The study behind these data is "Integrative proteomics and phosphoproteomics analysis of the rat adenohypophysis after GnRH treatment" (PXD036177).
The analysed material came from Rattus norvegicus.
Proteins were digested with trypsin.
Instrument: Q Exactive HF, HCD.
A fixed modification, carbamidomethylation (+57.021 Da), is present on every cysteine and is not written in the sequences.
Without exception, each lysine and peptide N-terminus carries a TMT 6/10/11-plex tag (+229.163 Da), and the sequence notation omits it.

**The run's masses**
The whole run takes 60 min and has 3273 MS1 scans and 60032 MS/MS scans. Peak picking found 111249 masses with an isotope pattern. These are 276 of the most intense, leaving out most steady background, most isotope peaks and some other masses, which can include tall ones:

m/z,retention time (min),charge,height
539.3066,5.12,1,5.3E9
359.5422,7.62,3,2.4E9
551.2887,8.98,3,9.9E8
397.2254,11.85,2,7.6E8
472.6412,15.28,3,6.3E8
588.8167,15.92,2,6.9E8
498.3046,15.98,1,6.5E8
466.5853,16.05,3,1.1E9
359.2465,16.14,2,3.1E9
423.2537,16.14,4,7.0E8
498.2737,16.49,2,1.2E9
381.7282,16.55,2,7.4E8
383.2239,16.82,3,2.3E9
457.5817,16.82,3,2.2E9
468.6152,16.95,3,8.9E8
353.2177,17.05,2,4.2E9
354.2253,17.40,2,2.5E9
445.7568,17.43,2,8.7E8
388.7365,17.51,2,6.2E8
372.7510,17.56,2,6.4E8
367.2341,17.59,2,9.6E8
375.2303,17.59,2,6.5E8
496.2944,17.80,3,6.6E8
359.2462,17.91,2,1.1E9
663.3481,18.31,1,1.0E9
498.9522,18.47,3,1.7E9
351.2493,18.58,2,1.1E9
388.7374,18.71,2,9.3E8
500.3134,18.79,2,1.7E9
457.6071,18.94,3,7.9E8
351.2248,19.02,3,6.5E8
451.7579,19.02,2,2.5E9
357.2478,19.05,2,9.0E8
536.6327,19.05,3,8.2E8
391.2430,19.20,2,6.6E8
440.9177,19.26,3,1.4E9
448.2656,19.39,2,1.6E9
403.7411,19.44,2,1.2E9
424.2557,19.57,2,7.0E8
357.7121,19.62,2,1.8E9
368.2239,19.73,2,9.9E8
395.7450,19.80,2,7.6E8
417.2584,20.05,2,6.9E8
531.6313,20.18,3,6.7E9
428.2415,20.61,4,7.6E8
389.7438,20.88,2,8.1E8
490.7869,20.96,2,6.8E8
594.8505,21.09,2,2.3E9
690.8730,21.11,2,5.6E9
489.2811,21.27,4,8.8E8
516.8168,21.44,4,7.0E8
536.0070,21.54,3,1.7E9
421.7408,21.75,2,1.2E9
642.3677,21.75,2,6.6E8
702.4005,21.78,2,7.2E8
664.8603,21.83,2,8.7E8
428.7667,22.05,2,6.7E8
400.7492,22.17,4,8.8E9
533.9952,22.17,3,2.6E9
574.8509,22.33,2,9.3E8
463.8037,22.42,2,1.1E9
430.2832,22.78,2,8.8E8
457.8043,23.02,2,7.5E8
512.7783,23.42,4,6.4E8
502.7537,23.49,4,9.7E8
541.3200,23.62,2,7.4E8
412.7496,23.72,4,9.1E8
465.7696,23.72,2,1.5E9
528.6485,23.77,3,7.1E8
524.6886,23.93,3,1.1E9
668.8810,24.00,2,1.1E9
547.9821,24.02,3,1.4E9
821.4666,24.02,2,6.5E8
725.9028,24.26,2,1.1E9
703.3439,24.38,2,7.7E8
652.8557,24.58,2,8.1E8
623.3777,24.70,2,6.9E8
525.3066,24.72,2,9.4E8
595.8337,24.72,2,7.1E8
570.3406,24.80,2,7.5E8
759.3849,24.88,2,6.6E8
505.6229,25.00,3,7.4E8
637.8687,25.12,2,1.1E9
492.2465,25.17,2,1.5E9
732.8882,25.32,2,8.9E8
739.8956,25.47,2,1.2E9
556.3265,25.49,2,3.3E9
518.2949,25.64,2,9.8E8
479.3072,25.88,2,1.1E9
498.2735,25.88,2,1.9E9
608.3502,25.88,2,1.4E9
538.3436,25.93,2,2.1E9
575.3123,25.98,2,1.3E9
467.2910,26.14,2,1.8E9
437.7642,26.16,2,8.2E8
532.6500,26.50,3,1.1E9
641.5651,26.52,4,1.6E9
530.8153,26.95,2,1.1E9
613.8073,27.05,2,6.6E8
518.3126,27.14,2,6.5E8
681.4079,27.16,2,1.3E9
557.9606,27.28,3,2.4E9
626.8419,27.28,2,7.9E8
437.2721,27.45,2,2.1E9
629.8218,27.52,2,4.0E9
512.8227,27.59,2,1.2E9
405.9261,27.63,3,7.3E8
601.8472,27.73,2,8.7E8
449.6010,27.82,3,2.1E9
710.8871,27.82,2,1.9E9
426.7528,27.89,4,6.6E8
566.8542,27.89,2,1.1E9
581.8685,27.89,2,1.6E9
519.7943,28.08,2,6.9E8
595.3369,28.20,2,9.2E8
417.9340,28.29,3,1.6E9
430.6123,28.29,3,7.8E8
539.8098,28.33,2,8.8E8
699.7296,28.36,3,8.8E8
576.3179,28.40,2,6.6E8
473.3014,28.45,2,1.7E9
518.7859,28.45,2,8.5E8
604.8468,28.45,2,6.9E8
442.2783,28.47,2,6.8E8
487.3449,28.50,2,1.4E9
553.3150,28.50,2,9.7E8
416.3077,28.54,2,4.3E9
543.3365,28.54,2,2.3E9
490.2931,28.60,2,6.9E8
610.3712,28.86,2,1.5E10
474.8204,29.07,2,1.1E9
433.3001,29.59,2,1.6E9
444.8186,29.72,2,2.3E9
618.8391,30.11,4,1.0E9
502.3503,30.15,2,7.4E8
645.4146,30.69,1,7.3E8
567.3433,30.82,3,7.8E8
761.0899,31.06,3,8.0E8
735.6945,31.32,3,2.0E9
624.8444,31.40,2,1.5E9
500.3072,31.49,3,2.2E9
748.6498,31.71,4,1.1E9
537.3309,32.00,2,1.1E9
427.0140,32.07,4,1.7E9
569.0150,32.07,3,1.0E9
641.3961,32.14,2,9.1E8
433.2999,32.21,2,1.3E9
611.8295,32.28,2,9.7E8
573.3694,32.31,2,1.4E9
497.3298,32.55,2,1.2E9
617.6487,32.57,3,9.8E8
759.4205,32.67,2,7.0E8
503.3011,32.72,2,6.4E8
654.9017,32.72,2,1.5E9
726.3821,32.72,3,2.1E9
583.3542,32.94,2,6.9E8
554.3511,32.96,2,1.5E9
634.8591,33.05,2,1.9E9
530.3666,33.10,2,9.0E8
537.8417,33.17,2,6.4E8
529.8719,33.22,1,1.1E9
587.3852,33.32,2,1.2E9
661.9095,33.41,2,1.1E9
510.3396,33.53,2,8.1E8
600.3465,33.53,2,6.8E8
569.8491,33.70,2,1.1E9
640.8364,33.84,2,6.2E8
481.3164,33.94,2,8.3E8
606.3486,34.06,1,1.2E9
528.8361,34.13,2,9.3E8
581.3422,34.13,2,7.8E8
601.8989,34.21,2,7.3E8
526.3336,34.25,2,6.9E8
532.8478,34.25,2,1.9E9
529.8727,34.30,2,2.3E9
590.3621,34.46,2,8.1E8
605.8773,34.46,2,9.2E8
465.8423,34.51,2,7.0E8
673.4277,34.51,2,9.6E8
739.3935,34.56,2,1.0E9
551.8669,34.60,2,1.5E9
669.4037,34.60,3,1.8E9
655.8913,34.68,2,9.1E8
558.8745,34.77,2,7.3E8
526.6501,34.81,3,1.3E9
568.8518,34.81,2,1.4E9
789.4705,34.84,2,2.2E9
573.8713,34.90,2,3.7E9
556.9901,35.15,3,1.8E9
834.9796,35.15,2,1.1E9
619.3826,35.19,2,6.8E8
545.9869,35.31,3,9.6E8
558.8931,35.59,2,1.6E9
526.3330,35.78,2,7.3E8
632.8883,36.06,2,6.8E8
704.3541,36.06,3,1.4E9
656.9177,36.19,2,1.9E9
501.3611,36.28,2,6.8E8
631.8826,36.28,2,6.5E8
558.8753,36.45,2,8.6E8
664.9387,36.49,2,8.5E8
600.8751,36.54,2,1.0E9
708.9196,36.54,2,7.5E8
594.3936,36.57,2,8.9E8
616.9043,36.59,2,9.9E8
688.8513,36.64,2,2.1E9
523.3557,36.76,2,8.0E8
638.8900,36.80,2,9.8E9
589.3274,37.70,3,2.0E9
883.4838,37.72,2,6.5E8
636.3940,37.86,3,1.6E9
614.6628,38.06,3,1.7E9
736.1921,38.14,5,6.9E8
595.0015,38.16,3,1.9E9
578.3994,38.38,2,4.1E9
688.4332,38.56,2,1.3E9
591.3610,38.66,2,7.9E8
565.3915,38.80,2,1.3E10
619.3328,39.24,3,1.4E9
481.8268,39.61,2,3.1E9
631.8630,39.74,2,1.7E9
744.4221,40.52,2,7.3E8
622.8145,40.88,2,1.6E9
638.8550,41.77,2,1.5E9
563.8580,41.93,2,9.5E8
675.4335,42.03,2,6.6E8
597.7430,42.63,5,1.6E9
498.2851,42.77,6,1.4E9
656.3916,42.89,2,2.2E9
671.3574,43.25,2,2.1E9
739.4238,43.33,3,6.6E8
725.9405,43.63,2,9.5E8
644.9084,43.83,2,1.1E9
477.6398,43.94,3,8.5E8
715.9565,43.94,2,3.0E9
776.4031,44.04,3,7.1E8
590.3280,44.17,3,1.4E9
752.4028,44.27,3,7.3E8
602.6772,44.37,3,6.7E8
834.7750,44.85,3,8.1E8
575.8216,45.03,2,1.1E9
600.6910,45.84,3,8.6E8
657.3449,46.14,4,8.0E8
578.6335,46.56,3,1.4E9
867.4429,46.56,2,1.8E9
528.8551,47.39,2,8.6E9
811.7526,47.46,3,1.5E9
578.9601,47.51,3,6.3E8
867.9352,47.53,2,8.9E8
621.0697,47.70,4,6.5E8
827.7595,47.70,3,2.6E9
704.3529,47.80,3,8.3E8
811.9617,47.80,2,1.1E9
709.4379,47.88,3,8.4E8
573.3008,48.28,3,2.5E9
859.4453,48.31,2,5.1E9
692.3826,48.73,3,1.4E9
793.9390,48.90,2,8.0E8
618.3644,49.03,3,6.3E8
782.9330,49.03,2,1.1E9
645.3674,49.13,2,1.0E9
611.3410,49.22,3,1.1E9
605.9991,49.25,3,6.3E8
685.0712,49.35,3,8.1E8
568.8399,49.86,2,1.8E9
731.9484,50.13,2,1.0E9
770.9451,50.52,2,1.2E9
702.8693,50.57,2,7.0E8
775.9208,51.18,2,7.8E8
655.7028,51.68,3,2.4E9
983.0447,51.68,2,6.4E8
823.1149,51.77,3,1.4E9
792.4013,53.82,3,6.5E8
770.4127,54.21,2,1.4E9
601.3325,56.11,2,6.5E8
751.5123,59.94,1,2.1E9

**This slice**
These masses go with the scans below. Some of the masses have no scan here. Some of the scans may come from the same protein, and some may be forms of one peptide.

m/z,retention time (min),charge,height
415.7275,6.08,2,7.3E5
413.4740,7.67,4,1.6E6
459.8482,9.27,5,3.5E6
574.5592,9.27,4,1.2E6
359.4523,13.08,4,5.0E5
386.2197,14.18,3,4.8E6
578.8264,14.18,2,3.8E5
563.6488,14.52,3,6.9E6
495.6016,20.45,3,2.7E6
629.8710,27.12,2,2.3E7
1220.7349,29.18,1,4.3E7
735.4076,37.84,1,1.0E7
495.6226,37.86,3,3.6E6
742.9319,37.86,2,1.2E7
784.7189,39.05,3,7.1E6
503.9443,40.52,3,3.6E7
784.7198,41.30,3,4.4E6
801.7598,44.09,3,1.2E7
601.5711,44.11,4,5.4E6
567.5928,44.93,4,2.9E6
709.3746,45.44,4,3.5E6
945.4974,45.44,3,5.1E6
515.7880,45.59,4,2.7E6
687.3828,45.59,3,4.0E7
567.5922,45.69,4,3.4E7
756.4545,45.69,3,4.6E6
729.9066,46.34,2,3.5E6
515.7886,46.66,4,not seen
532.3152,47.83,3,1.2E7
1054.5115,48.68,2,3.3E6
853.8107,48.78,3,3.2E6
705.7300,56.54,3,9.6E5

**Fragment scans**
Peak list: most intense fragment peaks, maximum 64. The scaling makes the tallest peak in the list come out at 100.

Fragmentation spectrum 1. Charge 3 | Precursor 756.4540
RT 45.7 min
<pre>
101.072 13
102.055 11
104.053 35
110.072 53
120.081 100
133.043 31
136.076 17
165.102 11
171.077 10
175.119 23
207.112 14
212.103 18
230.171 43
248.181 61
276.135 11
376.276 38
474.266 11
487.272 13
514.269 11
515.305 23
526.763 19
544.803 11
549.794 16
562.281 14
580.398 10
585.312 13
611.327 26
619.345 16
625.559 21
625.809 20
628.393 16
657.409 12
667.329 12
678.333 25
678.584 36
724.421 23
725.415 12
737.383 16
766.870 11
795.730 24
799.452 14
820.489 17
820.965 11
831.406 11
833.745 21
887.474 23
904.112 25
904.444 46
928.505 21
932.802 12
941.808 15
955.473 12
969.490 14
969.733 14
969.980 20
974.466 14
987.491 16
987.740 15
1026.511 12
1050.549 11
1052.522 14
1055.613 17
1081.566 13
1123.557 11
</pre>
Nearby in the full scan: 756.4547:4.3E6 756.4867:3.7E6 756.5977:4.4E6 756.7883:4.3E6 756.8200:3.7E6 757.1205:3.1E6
Proposed sequence: AVDIPHMDIEALKK
Assignment confidence: 90%
Marked peaks:
110.072  immonium H
230.171  tag ion
376.276  y1
104.053  immonium M
611.327  b9(2+)
515.305  b3
820.489  y10(2+)
628.393  b4
102.055  immonium E
580.398  y6(2+)

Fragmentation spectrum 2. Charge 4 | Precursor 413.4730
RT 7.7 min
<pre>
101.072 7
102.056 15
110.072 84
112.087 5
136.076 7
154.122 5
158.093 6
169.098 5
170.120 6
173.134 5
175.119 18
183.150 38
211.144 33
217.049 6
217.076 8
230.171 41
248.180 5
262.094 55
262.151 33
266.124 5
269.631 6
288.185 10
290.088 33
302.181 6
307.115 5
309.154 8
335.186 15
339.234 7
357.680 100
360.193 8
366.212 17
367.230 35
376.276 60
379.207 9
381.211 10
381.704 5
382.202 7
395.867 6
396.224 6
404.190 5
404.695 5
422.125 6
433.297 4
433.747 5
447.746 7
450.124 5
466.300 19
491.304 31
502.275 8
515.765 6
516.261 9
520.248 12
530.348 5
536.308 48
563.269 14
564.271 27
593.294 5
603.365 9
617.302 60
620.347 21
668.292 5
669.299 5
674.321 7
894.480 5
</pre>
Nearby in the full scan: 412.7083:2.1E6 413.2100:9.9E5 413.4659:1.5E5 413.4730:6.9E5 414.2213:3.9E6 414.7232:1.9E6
Proposed sequence: HVHQYHEDK
Assignment confidence: 90%
Marked peaks:
110.072  immonium H
376.276  y1
230.171  tag ion
367.230  b1
491.304  y2
620.347  y3
466.300  b2
366.212  b4(2+)
102.056  immonium E
379.207  y4(2+)
136.076  immonium Y
447.746  b5(2+)
339.234  a1
101.072  immonium Q
395.867  y7(3+)
515.765  y6-H2O(2+)
302.181  b3(2+)
894.480  b5
593.294  y7(2+)

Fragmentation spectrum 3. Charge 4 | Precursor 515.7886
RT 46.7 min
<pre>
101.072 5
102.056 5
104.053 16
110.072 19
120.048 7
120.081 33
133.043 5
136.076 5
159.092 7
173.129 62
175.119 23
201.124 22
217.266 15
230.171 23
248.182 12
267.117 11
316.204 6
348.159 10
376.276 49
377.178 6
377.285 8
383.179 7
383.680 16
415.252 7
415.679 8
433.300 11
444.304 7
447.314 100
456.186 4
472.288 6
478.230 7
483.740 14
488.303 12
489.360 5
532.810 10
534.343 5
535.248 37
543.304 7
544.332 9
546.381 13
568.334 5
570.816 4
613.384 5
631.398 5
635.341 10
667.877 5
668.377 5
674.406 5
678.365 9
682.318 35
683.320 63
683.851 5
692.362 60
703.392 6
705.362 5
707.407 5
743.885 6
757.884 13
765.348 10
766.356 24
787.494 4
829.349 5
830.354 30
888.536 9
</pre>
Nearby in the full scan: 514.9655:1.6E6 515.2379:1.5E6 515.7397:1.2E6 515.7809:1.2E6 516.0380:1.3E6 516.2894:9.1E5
Proposed sequence: FPSLLTHN(+0.98)ENMVAK
Assignment confidence: 90%
Marked peaks:
447.314  y2
692.362  b10(2+)
376.276  y1
120.081  immonium F
230.171  tag ion
110.072  immonium H
104.053  immonium M
546.381  y3
757.884  b11(2+)
635.341  b9(2+)
888.536  b6
543.304  b3-H2O
674.406  b4
102.056  immonium E
683.851  b10-NH3(2+)
787.494  b5
570.816  b8(2+)

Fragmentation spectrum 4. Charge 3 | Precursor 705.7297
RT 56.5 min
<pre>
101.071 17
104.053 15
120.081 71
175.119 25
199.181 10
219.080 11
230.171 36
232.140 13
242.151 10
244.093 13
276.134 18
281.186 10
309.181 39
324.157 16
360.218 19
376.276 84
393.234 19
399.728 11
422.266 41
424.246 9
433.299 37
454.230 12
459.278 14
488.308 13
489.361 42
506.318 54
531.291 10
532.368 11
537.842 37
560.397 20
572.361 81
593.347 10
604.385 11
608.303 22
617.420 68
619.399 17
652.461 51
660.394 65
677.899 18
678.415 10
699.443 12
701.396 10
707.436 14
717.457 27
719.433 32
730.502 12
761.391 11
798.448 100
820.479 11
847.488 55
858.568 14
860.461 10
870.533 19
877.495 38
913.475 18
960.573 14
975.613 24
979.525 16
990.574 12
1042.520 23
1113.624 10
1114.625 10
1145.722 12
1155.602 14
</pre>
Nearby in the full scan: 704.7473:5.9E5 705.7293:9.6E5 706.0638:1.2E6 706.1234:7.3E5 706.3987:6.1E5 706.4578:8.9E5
Proposed sequence: ASALFQLLEDPGLAVADR
Assignment confidence: 99%
Marked peaks:
798.448  y8
572.361  b4
120.081  immonium F
847.488  b6
230.171  tag ion
719.433  b5
175.119  y1
1042.520  y10
913.475  y9
101.071  immonium Q
960.573  b7
1155.602  y11
459.278  b3
399.728  y8(2+)
531.291  y5
242.151  internal GLA
701.396  y7

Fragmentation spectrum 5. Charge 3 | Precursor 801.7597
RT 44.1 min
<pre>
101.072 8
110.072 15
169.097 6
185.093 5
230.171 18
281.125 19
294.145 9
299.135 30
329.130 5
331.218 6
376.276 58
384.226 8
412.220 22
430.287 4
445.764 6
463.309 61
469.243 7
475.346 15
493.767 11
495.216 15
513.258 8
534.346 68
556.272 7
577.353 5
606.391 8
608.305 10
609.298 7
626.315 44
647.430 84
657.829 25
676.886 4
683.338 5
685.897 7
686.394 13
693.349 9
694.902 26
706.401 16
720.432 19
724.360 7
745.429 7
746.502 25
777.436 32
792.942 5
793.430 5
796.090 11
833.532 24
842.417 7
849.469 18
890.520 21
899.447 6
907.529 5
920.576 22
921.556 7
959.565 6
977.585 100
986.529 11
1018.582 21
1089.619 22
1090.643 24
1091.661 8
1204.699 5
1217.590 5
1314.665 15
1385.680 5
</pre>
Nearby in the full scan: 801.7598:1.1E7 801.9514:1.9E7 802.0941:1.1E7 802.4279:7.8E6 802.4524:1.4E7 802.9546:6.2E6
Proposed sequence: TVFEALQAPACHENMVK
Assignment confidence: 99%
Marked peaks:
376.276  y1
777.436  b5
657.829  y9(2+)
1089.619  b8
890.520  b6
1018.582  b7
720.432  y4
849.469  y5
230.171  tag ion
706.401  b4
475.346  y2
1314.665  y9
110.072  immonium H
986.529  y6
796.090  precursor-NH3(3+)
493.767  y6(2+)
693.349  y10(2+)
384.226  internal ALQA
606.391  y3
101.072  immonium Q
609.298  y8(2+)
842.417  b13(2+)
331.218  b1
899.447  b14(2+)
1385.680  y10
577.353  b3
329.130  internal PAC
1217.590  y8
430.287  b2

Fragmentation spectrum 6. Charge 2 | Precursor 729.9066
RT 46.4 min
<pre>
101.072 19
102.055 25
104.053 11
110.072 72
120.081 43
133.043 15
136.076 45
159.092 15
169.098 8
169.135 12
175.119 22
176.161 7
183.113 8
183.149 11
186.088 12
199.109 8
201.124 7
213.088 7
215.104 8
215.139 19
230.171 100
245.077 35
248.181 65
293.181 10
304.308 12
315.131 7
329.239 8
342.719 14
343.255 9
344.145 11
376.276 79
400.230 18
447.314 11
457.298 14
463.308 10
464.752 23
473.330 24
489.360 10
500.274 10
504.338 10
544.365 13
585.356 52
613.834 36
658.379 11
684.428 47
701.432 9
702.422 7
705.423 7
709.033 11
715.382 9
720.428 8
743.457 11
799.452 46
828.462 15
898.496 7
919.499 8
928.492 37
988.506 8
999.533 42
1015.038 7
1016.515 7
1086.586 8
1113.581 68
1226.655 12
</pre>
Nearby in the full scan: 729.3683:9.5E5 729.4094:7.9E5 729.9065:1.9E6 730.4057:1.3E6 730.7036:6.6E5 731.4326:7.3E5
Proposed sequence: NIQVDEANLLT
Assignment confidence: 98%
Marked peaks:
230.171  tag ion
1113.581  b8
585.356  b3
684.428  b4
799.452  b5
999.533  b7
928.492  b6
102.055  y1-H2O
101.072  immonium Q
215.139  y2-H2O
457.298  b2
1226.655  b9
344.145  internal VDE
315.131  internal EAN

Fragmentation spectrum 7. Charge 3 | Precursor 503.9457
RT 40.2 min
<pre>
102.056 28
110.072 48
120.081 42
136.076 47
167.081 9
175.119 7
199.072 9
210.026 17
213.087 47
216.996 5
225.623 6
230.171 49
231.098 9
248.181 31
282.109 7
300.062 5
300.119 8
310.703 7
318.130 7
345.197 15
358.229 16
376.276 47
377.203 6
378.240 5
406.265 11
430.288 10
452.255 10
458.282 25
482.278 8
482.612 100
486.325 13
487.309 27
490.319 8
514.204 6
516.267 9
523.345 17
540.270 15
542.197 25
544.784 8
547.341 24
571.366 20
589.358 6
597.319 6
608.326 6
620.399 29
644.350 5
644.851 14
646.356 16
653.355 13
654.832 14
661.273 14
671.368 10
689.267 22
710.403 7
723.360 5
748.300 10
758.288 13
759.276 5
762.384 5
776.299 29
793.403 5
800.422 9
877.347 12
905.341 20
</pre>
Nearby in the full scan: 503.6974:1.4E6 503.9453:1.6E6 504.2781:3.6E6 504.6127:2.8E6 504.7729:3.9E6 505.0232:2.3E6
Proposed sequence: M(+15.99)YLFYGNK
Assignment confidence: 99%
Marked peaks:
482.612  precursor-CH4SO(3+)
230.171  tag ion
376.276  y1
136.076  immonium Y
120.081  immonium F
547.341  y3
540.270  b2
653.355  b3
800.422  b4
490.319  y2
710.403  y4
589.358  b3-CH4SO
377.203  b1

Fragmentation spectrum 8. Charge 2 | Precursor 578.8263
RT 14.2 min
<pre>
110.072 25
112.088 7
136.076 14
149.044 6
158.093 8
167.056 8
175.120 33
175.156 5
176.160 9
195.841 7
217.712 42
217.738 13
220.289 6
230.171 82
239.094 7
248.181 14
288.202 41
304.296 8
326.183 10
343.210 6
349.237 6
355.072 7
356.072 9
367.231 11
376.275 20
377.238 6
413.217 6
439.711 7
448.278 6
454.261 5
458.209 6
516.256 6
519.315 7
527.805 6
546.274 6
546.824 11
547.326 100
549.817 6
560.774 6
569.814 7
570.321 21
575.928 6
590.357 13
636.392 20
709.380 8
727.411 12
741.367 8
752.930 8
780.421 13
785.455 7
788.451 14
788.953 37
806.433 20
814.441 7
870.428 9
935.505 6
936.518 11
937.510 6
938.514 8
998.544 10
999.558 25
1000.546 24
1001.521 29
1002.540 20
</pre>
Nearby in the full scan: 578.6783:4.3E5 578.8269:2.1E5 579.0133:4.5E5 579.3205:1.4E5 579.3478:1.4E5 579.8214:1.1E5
Proposed sequence: FAAAHSPAR
Assignment confidence: 99%
Marked peaks:
230.171  tag ion
175.120  y1
110.072  immonium H
570.321  precursor-NH3(2+)
590.357  b4
780.421  y8
727.411  b5
326.183  y3-NH3
158.093  y1-NH3
709.380  y7
569.814  precursor-H2O(2+)
519.315  b3
112.088  immonium R-NH3
814.441  b6
343.210  y3
413.217  y4-NH3
377.238  b1
448.278  b2

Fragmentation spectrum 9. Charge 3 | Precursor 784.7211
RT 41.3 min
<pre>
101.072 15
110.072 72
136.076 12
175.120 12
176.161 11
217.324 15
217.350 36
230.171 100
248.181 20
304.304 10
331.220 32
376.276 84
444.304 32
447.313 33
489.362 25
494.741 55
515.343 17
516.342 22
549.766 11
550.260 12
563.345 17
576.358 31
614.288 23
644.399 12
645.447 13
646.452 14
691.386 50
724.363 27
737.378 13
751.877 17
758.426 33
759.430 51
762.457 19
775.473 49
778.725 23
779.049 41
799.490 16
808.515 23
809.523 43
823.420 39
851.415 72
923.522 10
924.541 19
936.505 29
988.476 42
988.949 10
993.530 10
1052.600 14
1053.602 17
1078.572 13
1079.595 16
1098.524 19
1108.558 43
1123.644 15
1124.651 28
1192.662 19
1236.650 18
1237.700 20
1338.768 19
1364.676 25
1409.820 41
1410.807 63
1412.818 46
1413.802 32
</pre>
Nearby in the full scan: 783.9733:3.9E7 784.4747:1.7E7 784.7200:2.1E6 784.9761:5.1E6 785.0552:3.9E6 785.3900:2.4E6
Proposed sequence: unassigned

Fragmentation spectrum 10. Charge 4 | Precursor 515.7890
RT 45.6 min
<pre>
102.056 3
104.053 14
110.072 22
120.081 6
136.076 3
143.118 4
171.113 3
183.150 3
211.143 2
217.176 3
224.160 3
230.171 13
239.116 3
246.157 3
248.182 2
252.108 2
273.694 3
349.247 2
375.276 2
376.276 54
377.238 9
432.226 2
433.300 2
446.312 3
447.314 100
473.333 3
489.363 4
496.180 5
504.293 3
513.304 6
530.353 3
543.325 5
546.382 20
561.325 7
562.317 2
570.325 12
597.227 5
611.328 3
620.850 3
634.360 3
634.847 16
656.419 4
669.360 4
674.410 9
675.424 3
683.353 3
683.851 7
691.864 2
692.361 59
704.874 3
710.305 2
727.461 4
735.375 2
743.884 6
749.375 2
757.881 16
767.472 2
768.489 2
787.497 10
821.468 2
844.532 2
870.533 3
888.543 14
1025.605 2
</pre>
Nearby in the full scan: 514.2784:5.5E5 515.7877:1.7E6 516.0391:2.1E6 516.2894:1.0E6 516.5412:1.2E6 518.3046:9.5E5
The same precursor as scan 3. A modification may sit on another residue here, which would move the fragments between the two sites. Shared peaks include that scan's b4, b5, b6, b10(2+), b11(2+), y1, y2 and y3.
Proposed sequence: FPSLLTHNEN(+0.98)MVAK
Assignment confidence: 98%
Marked peaks:
447.314  y2
692.361  b10(2+)
376.276  y1
110.072  immonium H
546.382  y3
757.881  b11(2+)
634.847  b9(2+)
888.543  b6
104.053  immonium M
230.171  tag ion
570.325  b8(2+)
787.497  b5
674.410  b4
377.238  b1
561.325  b3
683.851  b10-NH3(2+)
513.304  b7(2+)
120.081  immonium F
496.180  internal HNEN(+0.98)
143.118  internal VA-CO
224.160  y2(2+)
171.113  internal VA
683.353  b10-H2O(2+)
870.533  b6-H2O
239.116  internal TH
504.293  b7-H2O(2+)
273.694  y3(2+)
102.056  immonium E
1025.605  b7
252.108  internal HN
749.375  b11-NH3(2+)
349.247  a1

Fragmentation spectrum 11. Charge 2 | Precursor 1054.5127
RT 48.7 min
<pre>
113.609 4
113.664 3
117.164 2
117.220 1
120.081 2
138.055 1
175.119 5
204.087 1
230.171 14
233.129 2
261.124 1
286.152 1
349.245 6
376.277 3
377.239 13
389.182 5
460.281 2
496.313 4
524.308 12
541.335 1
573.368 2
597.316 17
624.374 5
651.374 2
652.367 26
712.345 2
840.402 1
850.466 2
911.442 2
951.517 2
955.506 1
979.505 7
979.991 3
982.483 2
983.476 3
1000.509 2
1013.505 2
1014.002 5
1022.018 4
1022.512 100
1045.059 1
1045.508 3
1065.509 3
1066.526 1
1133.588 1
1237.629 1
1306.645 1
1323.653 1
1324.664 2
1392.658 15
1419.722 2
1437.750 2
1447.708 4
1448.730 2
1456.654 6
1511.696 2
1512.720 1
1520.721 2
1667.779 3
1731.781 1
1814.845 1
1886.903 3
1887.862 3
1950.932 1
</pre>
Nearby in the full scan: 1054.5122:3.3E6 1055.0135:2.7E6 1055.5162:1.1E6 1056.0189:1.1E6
Proposed sequence: FFQPTEM(+15.99)AAQDFFQR
Assignment confidence: 98%
Marked peaks:
1022.512  precursor-CH4SO(2+)
652.367  b3
597.316  y4
1392.658  y12-CH4SO
230.171  tag ion
377.239  b1
524.308  b2
979.505  b6
1456.654  y12
349.245  a1
175.119  y1
624.374  a3
1447.708  b11-CH4SO
496.313  a2
1667.779  y14-CH4SO
1065.509  y9-CH4SO
1045.508  precursor-H2O(2+)
982.483  y8
1520.721  y13-CH4SO
1511.696  b11
951.517  a6
911.442  y7
120.081  immonium F
850.466  b5
712.345  y5
1133.588  b8-CH4SO
1731.781  y14
286.152  y2-NH3
840.402  y6

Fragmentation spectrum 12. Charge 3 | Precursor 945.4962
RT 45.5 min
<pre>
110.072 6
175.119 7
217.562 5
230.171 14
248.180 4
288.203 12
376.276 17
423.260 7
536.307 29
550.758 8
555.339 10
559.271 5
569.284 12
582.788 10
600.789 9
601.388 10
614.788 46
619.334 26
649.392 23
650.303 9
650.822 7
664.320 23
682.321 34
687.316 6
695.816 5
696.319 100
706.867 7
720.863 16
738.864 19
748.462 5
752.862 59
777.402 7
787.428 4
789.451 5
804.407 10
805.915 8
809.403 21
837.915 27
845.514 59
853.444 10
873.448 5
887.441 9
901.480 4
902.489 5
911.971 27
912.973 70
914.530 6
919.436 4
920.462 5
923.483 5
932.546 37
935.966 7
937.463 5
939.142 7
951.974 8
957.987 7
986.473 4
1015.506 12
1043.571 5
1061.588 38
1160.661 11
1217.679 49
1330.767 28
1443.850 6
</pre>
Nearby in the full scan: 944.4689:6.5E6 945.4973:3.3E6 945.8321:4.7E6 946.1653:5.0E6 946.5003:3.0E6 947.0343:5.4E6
Proposed sequence: M(+15.99)LEPHSCQYILGVESPVICK
Assignment confidence: 99%
Marked peaks:
696.319  b9(2+)
752.862  b10(2+)
845.514  y5
1217.679  y9
614.788  b8(2+)
1061.588  y7
932.546  y6
536.307  y2
1330.767  y10
837.915  b12(2+)
619.334  b3
649.392  y3
809.403  b11(2+)
376.276  y1
230.171  tag ion
1160.661  y8
853.444  b5
555.339  b3-CH4SO
887.441  b13(2+)
550.758  b7(2+)
951.974  b14(2+)
423.260  y5(2+)
1443.850  y11
110.072  immonium H
914.530  y6-H2O
687.316  b9-H2O(2+)
789.451  b5-CH4SO
748.462  y4
1043.571  y7-H2O
986.473  b15-H2O(2+)

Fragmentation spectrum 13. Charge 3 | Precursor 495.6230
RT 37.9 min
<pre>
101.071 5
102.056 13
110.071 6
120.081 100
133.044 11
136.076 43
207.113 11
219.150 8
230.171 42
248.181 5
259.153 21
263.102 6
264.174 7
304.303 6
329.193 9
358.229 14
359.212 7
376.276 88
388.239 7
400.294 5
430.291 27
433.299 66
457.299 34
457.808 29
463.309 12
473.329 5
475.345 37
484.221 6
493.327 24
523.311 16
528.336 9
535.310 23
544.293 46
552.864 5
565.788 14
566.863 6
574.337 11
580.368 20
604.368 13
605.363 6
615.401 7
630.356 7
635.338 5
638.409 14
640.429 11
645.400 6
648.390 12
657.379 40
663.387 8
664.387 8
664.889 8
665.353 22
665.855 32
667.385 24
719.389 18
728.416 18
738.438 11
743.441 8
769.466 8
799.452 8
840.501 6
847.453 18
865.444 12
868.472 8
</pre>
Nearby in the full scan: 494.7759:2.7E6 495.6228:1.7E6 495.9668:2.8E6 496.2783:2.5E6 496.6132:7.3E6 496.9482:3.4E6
Proposed sequence: QVFDQYVK
Assignment confidence: 99%
Marked peaks:
120.081  immonium F
376.276  y1
136.076  immonium Y
230.171  tag ion
475.345  y2
457.299  b2
847.453  b5
719.389  b4
358.229  b1
638.409  y3
604.368  b3
101.071  immonium Q

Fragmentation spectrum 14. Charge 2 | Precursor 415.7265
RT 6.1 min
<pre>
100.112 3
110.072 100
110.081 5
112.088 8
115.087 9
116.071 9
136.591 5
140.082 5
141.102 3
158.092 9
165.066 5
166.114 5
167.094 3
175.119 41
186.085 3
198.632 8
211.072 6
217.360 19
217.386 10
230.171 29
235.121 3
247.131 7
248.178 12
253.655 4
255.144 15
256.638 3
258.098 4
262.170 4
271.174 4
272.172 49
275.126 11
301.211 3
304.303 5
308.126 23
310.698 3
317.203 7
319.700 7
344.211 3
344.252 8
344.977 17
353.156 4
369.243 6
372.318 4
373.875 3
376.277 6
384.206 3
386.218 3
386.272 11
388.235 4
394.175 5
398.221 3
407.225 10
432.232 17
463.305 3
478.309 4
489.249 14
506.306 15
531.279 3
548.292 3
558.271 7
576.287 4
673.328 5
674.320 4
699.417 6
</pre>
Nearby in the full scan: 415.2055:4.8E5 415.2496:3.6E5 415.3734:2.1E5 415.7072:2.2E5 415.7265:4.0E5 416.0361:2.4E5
Proposed sequence: unassigned

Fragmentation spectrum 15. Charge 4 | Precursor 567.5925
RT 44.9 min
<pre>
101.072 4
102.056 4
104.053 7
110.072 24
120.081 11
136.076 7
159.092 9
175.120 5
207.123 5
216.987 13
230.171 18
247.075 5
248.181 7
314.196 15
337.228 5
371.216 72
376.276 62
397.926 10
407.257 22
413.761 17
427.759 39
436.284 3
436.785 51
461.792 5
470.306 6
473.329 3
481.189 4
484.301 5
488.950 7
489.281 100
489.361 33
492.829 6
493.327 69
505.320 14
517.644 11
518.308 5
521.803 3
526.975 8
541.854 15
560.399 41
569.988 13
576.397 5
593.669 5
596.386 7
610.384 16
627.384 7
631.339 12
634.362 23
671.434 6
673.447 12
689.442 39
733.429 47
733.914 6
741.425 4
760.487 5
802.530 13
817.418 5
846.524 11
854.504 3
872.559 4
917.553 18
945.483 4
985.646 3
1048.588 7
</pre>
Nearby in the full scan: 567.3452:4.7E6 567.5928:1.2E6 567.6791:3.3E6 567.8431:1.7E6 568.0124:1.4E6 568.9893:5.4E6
Proposed sequence: KAVDIPHMDIEALK
Assignment confidence: 99%
Marked peaks:
489.281  b9(3+)
493.327  b5(2+)
376.276  y1
436.785  b4(2+)
560.399  y3
689.442  y4
489.361  y2
110.072  immonium H
407.257  b7(3+)
917.553  y6
230.171  tag ion
610.384  b7(2+)
541.854  b6(2+)
569.988  b11(3+)
802.530  y5
526.975  b10(3+)
1048.588  y7
104.053  immonium M
671.434  y4-H2O
593.669  b12(3+)
247.075  internal MD
481.189  internal PHMD
872.559  b4
102.056  immonium E
985.646  b5

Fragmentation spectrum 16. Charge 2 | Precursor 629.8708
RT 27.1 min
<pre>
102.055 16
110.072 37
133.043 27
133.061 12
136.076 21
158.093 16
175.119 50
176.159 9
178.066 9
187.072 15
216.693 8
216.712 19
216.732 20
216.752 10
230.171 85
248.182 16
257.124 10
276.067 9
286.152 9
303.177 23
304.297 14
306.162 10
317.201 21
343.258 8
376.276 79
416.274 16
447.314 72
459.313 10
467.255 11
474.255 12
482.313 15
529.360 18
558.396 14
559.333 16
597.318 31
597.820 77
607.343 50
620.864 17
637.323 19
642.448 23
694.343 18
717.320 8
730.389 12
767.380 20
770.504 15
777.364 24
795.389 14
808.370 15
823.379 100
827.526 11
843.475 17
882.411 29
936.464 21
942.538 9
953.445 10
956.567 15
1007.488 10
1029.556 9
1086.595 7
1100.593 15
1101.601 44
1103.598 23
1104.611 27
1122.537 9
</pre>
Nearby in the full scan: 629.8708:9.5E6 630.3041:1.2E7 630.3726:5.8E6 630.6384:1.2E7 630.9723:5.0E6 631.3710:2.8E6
Proposed sequence: SVLLQGEGAR
Assignment confidence: 99%
Marked peaks:
230.171  tag ion
175.119  y1
642.448  b4
303.177  y3
317.201  b1
529.360  b3
843.475  y8
620.864  precursor-H2O(2+)
158.093  y1-NH3
416.274  b2
102.055  immonium E
956.567  b7
770.504  b5
730.389  y7
827.526  b6
942.538  y9
286.152  y3-NH3

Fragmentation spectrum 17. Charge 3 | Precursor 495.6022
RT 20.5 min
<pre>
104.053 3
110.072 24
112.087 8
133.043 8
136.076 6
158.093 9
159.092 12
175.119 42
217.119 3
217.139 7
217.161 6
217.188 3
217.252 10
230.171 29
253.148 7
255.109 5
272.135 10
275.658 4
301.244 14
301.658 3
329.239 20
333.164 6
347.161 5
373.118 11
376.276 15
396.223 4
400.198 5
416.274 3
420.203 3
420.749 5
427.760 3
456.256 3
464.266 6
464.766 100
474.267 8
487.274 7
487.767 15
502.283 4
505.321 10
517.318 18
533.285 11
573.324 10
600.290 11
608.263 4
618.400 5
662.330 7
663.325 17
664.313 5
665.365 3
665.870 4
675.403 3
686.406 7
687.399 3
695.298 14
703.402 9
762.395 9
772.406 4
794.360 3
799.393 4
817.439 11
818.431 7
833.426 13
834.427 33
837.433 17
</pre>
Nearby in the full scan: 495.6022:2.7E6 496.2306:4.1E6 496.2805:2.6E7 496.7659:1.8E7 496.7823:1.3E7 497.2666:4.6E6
Proposed sequence: GNTALHEAVMGR
Assignment confidence: 65%
Marked peaks:
175.119  y1
230.171  tag ion
110.072  immonium H
533.285  y5
573.324  b4
158.093  y1-NH3
112.087  immonium R-NH3
686.406  b5
662.330  y6
400.198  y7(2+)
799.393  y7
502.283  b3
104.053  immonium M

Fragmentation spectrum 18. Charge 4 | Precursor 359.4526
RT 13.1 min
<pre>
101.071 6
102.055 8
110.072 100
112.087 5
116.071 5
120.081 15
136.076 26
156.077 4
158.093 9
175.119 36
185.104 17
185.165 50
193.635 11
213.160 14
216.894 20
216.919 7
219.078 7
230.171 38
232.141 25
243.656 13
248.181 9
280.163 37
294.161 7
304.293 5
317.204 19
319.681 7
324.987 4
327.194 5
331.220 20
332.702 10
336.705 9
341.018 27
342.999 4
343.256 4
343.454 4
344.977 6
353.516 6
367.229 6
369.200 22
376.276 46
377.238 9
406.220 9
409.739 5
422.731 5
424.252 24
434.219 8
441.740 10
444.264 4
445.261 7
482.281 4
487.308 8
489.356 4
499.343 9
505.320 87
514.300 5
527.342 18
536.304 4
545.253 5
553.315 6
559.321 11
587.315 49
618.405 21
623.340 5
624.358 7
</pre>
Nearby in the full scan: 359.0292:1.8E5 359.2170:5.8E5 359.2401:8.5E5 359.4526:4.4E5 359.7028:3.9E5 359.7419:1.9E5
Proposed sequence: SPLHM(+15.99)AAIHGR
Assignment confidence: 50%
Other contenders: SPLHM(+15.99)AALHGR, 50%
These differ only by I and L, which have the same mass.
Marked peaks (first sequence):
110.072  immonium H
230.171  tag ion
175.119  y1
232.141  y2
369.200  y3
317.204  b1
527.342  b3
185.104  y3(2+)
441.740  b6(2+)
332.702  b4(2+)
158.093  y1-NH3
406.220  b5(2+)
499.343  a3
624.358  y6
553.315  y5
112.087  immonium R-NH3
482.281  y4
536.304  y5-NH3
343.454  precursor-CH4SO(4+)

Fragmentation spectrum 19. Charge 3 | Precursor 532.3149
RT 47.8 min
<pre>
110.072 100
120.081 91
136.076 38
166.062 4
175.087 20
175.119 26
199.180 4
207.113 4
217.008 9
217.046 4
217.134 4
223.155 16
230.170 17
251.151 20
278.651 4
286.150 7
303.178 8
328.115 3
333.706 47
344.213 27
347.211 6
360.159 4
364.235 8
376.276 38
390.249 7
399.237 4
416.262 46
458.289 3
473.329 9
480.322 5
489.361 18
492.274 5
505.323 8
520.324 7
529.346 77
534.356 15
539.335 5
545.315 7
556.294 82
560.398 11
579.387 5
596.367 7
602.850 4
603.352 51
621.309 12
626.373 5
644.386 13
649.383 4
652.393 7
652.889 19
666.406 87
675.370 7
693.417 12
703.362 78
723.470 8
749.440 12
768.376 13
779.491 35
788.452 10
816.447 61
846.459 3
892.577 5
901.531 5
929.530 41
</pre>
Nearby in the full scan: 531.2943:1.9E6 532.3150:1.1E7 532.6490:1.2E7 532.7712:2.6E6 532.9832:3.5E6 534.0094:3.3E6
Proposed sequence: NPDFLLHIIQR
Assignment confidence: 99%
Marked peaks:
110.072  immonium H
120.081  immonium F
666.406  y5
556.294  b3
703.362  b4
529.346  y4
816.447  b5
333.706  y5(2+)
416.262  y3
929.530  b6
779.491  y6
344.213  b1
175.119  y1
251.151  internal LH
230.170  tag ion
223.155  internal LH-CO
788.452  a5
303.178  y2
364.235  internal LLH
286.150  y2-NH3
675.370  a4
390.249  y6(2+)
520.324  y8(2+)
892.577  y7
901.531  a6
399.237  y3-NH3
649.383  y5-NH3
360.159  internal PDF

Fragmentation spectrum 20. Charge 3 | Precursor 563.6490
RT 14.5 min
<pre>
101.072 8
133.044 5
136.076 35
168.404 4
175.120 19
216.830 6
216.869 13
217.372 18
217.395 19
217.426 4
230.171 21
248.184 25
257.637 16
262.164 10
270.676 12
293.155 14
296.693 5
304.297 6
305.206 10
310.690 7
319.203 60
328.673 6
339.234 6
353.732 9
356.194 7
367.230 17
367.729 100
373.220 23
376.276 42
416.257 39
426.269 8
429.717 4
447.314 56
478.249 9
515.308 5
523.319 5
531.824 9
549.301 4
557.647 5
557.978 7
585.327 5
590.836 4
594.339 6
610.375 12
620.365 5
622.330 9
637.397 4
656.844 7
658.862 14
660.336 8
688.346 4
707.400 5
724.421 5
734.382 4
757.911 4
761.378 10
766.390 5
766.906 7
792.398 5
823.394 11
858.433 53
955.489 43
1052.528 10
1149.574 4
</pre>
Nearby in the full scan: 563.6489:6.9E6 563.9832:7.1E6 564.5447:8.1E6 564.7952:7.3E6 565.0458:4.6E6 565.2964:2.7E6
Proposed sequence: RGPPPPPTASEPTR
Assignment confidence: 99%
Marked peaks:
367.729  b5(2+)
319.203  b4(2+)
858.433  y8
955.489  y9
416.257  b6(2+)
373.220  y3
230.171  tag ion
175.120  y1
658.862  b11(2+)
270.676  b3(2+)
262.164  b3-NH3(2+)
761.378  y7
1052.528  y10
478.249  y9(2+)
426.269  b2-NH3
660.336  y6
310.690  b4-NH3(2+)
356.194  y3-NH3
557.978  precursor-NH3(3+)
594.339  b10(2+)
620.365  b4-NH3
515.308  b8(2+)
707.400  b12(2+)
585.327  b10-H2O(2+)
523.319  b3-NH3
557.647  precursor-H2O(3+)
757.911  b13(2+)
1149.574  y11
429.717  y8(2+)
637.397  b4

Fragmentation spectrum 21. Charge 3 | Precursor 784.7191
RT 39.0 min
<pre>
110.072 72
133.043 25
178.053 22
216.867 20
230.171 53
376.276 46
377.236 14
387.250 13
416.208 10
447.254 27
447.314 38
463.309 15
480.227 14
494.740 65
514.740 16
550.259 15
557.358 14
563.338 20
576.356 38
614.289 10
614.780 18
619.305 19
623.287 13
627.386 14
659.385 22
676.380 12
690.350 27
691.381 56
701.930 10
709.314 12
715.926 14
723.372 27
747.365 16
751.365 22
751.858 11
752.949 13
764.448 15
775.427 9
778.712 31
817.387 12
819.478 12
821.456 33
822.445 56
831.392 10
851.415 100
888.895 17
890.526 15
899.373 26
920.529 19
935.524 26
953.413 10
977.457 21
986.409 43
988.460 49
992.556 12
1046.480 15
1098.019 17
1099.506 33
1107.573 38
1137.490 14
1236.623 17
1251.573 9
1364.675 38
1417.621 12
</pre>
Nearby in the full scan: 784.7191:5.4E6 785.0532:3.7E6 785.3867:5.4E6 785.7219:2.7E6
Proposed sequence: FSVCVLGDQ(+0.98)QHCDEAK
Assignment confidence: 90%
Other contenders: FSVCVLGDQQ(+0.98)HCDEAK, 10%
Too few site-determining ions to place the modification firmly.
Marked peaks (first sequence):
851.415  y5
110.072  immonium H
494.740  y6(2+)
691.381  y4
822.445  b5
230.171  tag ion
988.460  y6
376.276  y1
1364.675  b10
447.314  y2
1107.573  b8
576.356  y3
1099.506  y7-NH3
778.712  precursor-H2O(3+)
723.372  b4
935.524  b6
133.043  immonium C(cam)
751.365  b11(2+)
563.338  b3
614.780  y8-NH3(2+)
888.895  b13(2+)
1236.623  b9
550.259  y7-NH3(2+)
377.236  b1
623.287  y8(2+)
709.314  y10(2+)
992.556  b7
1417.621  y10
953.413  b14(2+)
831.392  b12(2+)
614.289  y8-H2O(2+)

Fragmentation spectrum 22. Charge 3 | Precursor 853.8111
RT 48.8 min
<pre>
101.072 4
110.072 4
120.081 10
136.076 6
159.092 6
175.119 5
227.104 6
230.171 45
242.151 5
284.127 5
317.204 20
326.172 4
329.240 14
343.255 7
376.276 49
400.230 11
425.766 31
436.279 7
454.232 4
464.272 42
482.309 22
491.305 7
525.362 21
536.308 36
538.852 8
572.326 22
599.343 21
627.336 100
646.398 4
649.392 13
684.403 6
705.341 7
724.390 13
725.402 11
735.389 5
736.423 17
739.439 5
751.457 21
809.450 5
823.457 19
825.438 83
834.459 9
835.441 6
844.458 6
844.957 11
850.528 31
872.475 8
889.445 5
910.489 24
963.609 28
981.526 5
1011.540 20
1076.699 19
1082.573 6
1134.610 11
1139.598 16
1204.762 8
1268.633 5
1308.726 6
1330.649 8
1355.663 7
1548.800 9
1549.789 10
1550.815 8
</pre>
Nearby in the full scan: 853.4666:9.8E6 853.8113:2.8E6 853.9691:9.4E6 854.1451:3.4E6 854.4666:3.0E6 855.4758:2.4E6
Proposed sequence: VPVPEVLLQSEGATSSSICK
Assignment confidence: 99%
Marked peaks:
376.276  y1
230.171  tag ion
536.308  y2
850.528  b6
963.609  b7
910.489  y6
525.362  b3
751.457  b5
1011.540  y7
823.457  y5
1076.699  b8
736.423  y4
1139.598  y9
329.240  b1
649.392  y3
1204.762  b9
1355.663  y11
1082.573  y8
1268.633  y10
326.172  internal VPE
101.072  immonium Q
Probable second peptide in the scan: LNDYVFSFDK [z=2] - y2 491.305, b3 572.326, y4 725.402, b4 735.389, b5 834.459, y5 872.475, b6 981.526, y7 1134.610, b9 1330.649

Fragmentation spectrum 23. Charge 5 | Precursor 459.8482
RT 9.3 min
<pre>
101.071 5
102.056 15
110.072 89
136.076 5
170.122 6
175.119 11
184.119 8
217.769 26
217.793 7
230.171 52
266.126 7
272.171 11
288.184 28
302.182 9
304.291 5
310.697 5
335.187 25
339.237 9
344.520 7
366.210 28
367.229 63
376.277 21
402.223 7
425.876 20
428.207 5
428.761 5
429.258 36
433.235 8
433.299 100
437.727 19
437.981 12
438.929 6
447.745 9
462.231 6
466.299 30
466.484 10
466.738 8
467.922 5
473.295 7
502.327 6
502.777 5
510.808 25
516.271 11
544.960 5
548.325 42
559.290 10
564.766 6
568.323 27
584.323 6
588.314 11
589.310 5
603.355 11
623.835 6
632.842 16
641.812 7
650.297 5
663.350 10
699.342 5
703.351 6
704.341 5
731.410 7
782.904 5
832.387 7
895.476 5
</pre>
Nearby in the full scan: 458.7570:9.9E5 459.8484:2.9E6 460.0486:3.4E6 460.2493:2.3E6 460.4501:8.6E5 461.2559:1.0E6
Relative to scan 2, the neutral mass is about 644.34 Da heavier. Recurring here: that scan's b1, b2, b3(2+), b4(2+), b5(2+) and y1.
Proposed sequence: HVHQYHEDKDN(+0.98)GK
Assignment confidence: 99%
Marked peaks:
433.299  y2
110.072  immonium H
367.229  b1
230.171  tag ion
548.325  y3
466.299  b2
366.210  b4(2+)
568.323  y6(2+)
510.808  y5(2+)
376.277  y1
425.876  b8(3+)
632.842  y7(2+)
102.056  immonium E
516.271  b6(2+)
603.355  b3
663.350  y4
447.745  b5(2+)
302.182  b3(2+)
339.237  a1
184.119  b1(2+)
473.295  internal DK
731.410  b4
266.126  internal HQ
344.520  b6(3+)
623.835  y7-H2O(2+)
703.351  internal DKDN(+0.98)
136.076  immonium Y
467.922  y8(3+)
101.071  immonium Q
782.904  y9(2+)
544.960  b9(3+)

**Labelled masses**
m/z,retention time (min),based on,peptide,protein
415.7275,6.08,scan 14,unknown,-
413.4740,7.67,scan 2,HVHQYHEDK,Erlec1
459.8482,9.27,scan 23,HVHQYHEDKDN(+0.98)GK,Erlec1
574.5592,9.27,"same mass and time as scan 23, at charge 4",HVHQYHEDKDN(+0.98)GK,Erlec1
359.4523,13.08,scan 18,SPLHM(+15.99)AAIHGR (I or L uncertain),Ankrd27
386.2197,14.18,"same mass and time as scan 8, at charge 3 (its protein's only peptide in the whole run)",FAAAHSPAR,Pld2 (rests on one peptide)
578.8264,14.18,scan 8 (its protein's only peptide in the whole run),FAAAHSPAR,Pld2 (rests on one peptide)
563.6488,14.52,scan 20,RGPPPPPTASEPTR,Tcerg1
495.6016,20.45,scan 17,GNTALHEAVMGR (uncertain),"Ankrd27, if the peptide is right"
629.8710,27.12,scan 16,SVLLQGEGAR,Ints1
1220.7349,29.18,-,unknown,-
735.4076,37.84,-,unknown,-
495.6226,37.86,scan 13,QVFDQYVK,Tcerg1
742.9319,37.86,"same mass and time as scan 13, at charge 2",QVFDQYVK,Tcerg1
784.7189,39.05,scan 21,FSVCVLGDQ(+0.98)QHCDEAK (site uncertain),Rpl10a
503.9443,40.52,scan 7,M(+15.99)YLFYGNK,Ap2a1
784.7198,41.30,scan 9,unknown,-
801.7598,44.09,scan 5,TVFEALQAPACHENMVK,Ap2a1
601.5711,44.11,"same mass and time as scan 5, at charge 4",TVFEALQAPACHENMVK,Ap2a1
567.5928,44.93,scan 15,KAVDIPHMDIEALK,Rpl10a
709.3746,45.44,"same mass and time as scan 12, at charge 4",M(+15.99)LEPHSCQYILGVESPVICK,Erlec1
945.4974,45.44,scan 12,M(+15.99)LEPHSCQYILGVESPVICK,Erlec1
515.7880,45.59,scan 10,FPSLLTHNEN(+0.98)MVAK,Rpl10a
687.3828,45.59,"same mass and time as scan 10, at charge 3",FPSLLTHNEN(+0.98)MVAK,Rpl10a
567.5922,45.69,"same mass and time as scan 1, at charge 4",AVDIPHMDIEALKK,Rpl10a
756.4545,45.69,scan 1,AVDIPHMDIEALKK,Rpl10a
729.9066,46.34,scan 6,NIQVDEANLLT,Ube2l3
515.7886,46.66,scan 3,FPSLLTHN(+0.98)ENMVAK,Rpl10a
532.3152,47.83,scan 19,NPDFLLHIIQR,Ints1
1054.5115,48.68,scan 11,FFQPTEM(+15.99)AAQDFFQR,Ap2a1
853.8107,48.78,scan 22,VPVPEVLLQSEGATSSSICK,Ints1
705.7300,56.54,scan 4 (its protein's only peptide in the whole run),ASALFQLLEDPGLAVADR,Tpgs1 (rests on one peptide)

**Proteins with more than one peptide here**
- Scans 1, 3, 10, 15 and 21: 4 peptides of Large ribosomal subunit protein uL1 (Rpl10a, P62907). These scans cover residues 63-92 and 134-147 of its 217 residues.
- Scans 2, 12 and 23: 3 peptides of Endoplasmic reticulum lectin (Erlec1, A6JQD3). These scans cover residues 360-372 and 448-467 of its 482 residues.
- Scans 5, 7 and 11: 3 peptides of AP-2 complex subunit alpha (Ap2a1, A0A8I6A4J2). These scans cover residues 517-533, 811-818 and 904-918 of its 1017 residues.
- Scans 13 and 20: 2 peptides of Transcription elongation regulator 1 (Tcerg1, A0ABK0LU61). These scans cover residues 715-722 and 1092-1105 of its 1109 residues.
- Scans 16, 19 and 22: 3 peptides of Integrator complex subunit 1 (Ints1, F1M8D7). These scans cover residues 292-301, 900-910 and 1846-1865 of its 2221 residues.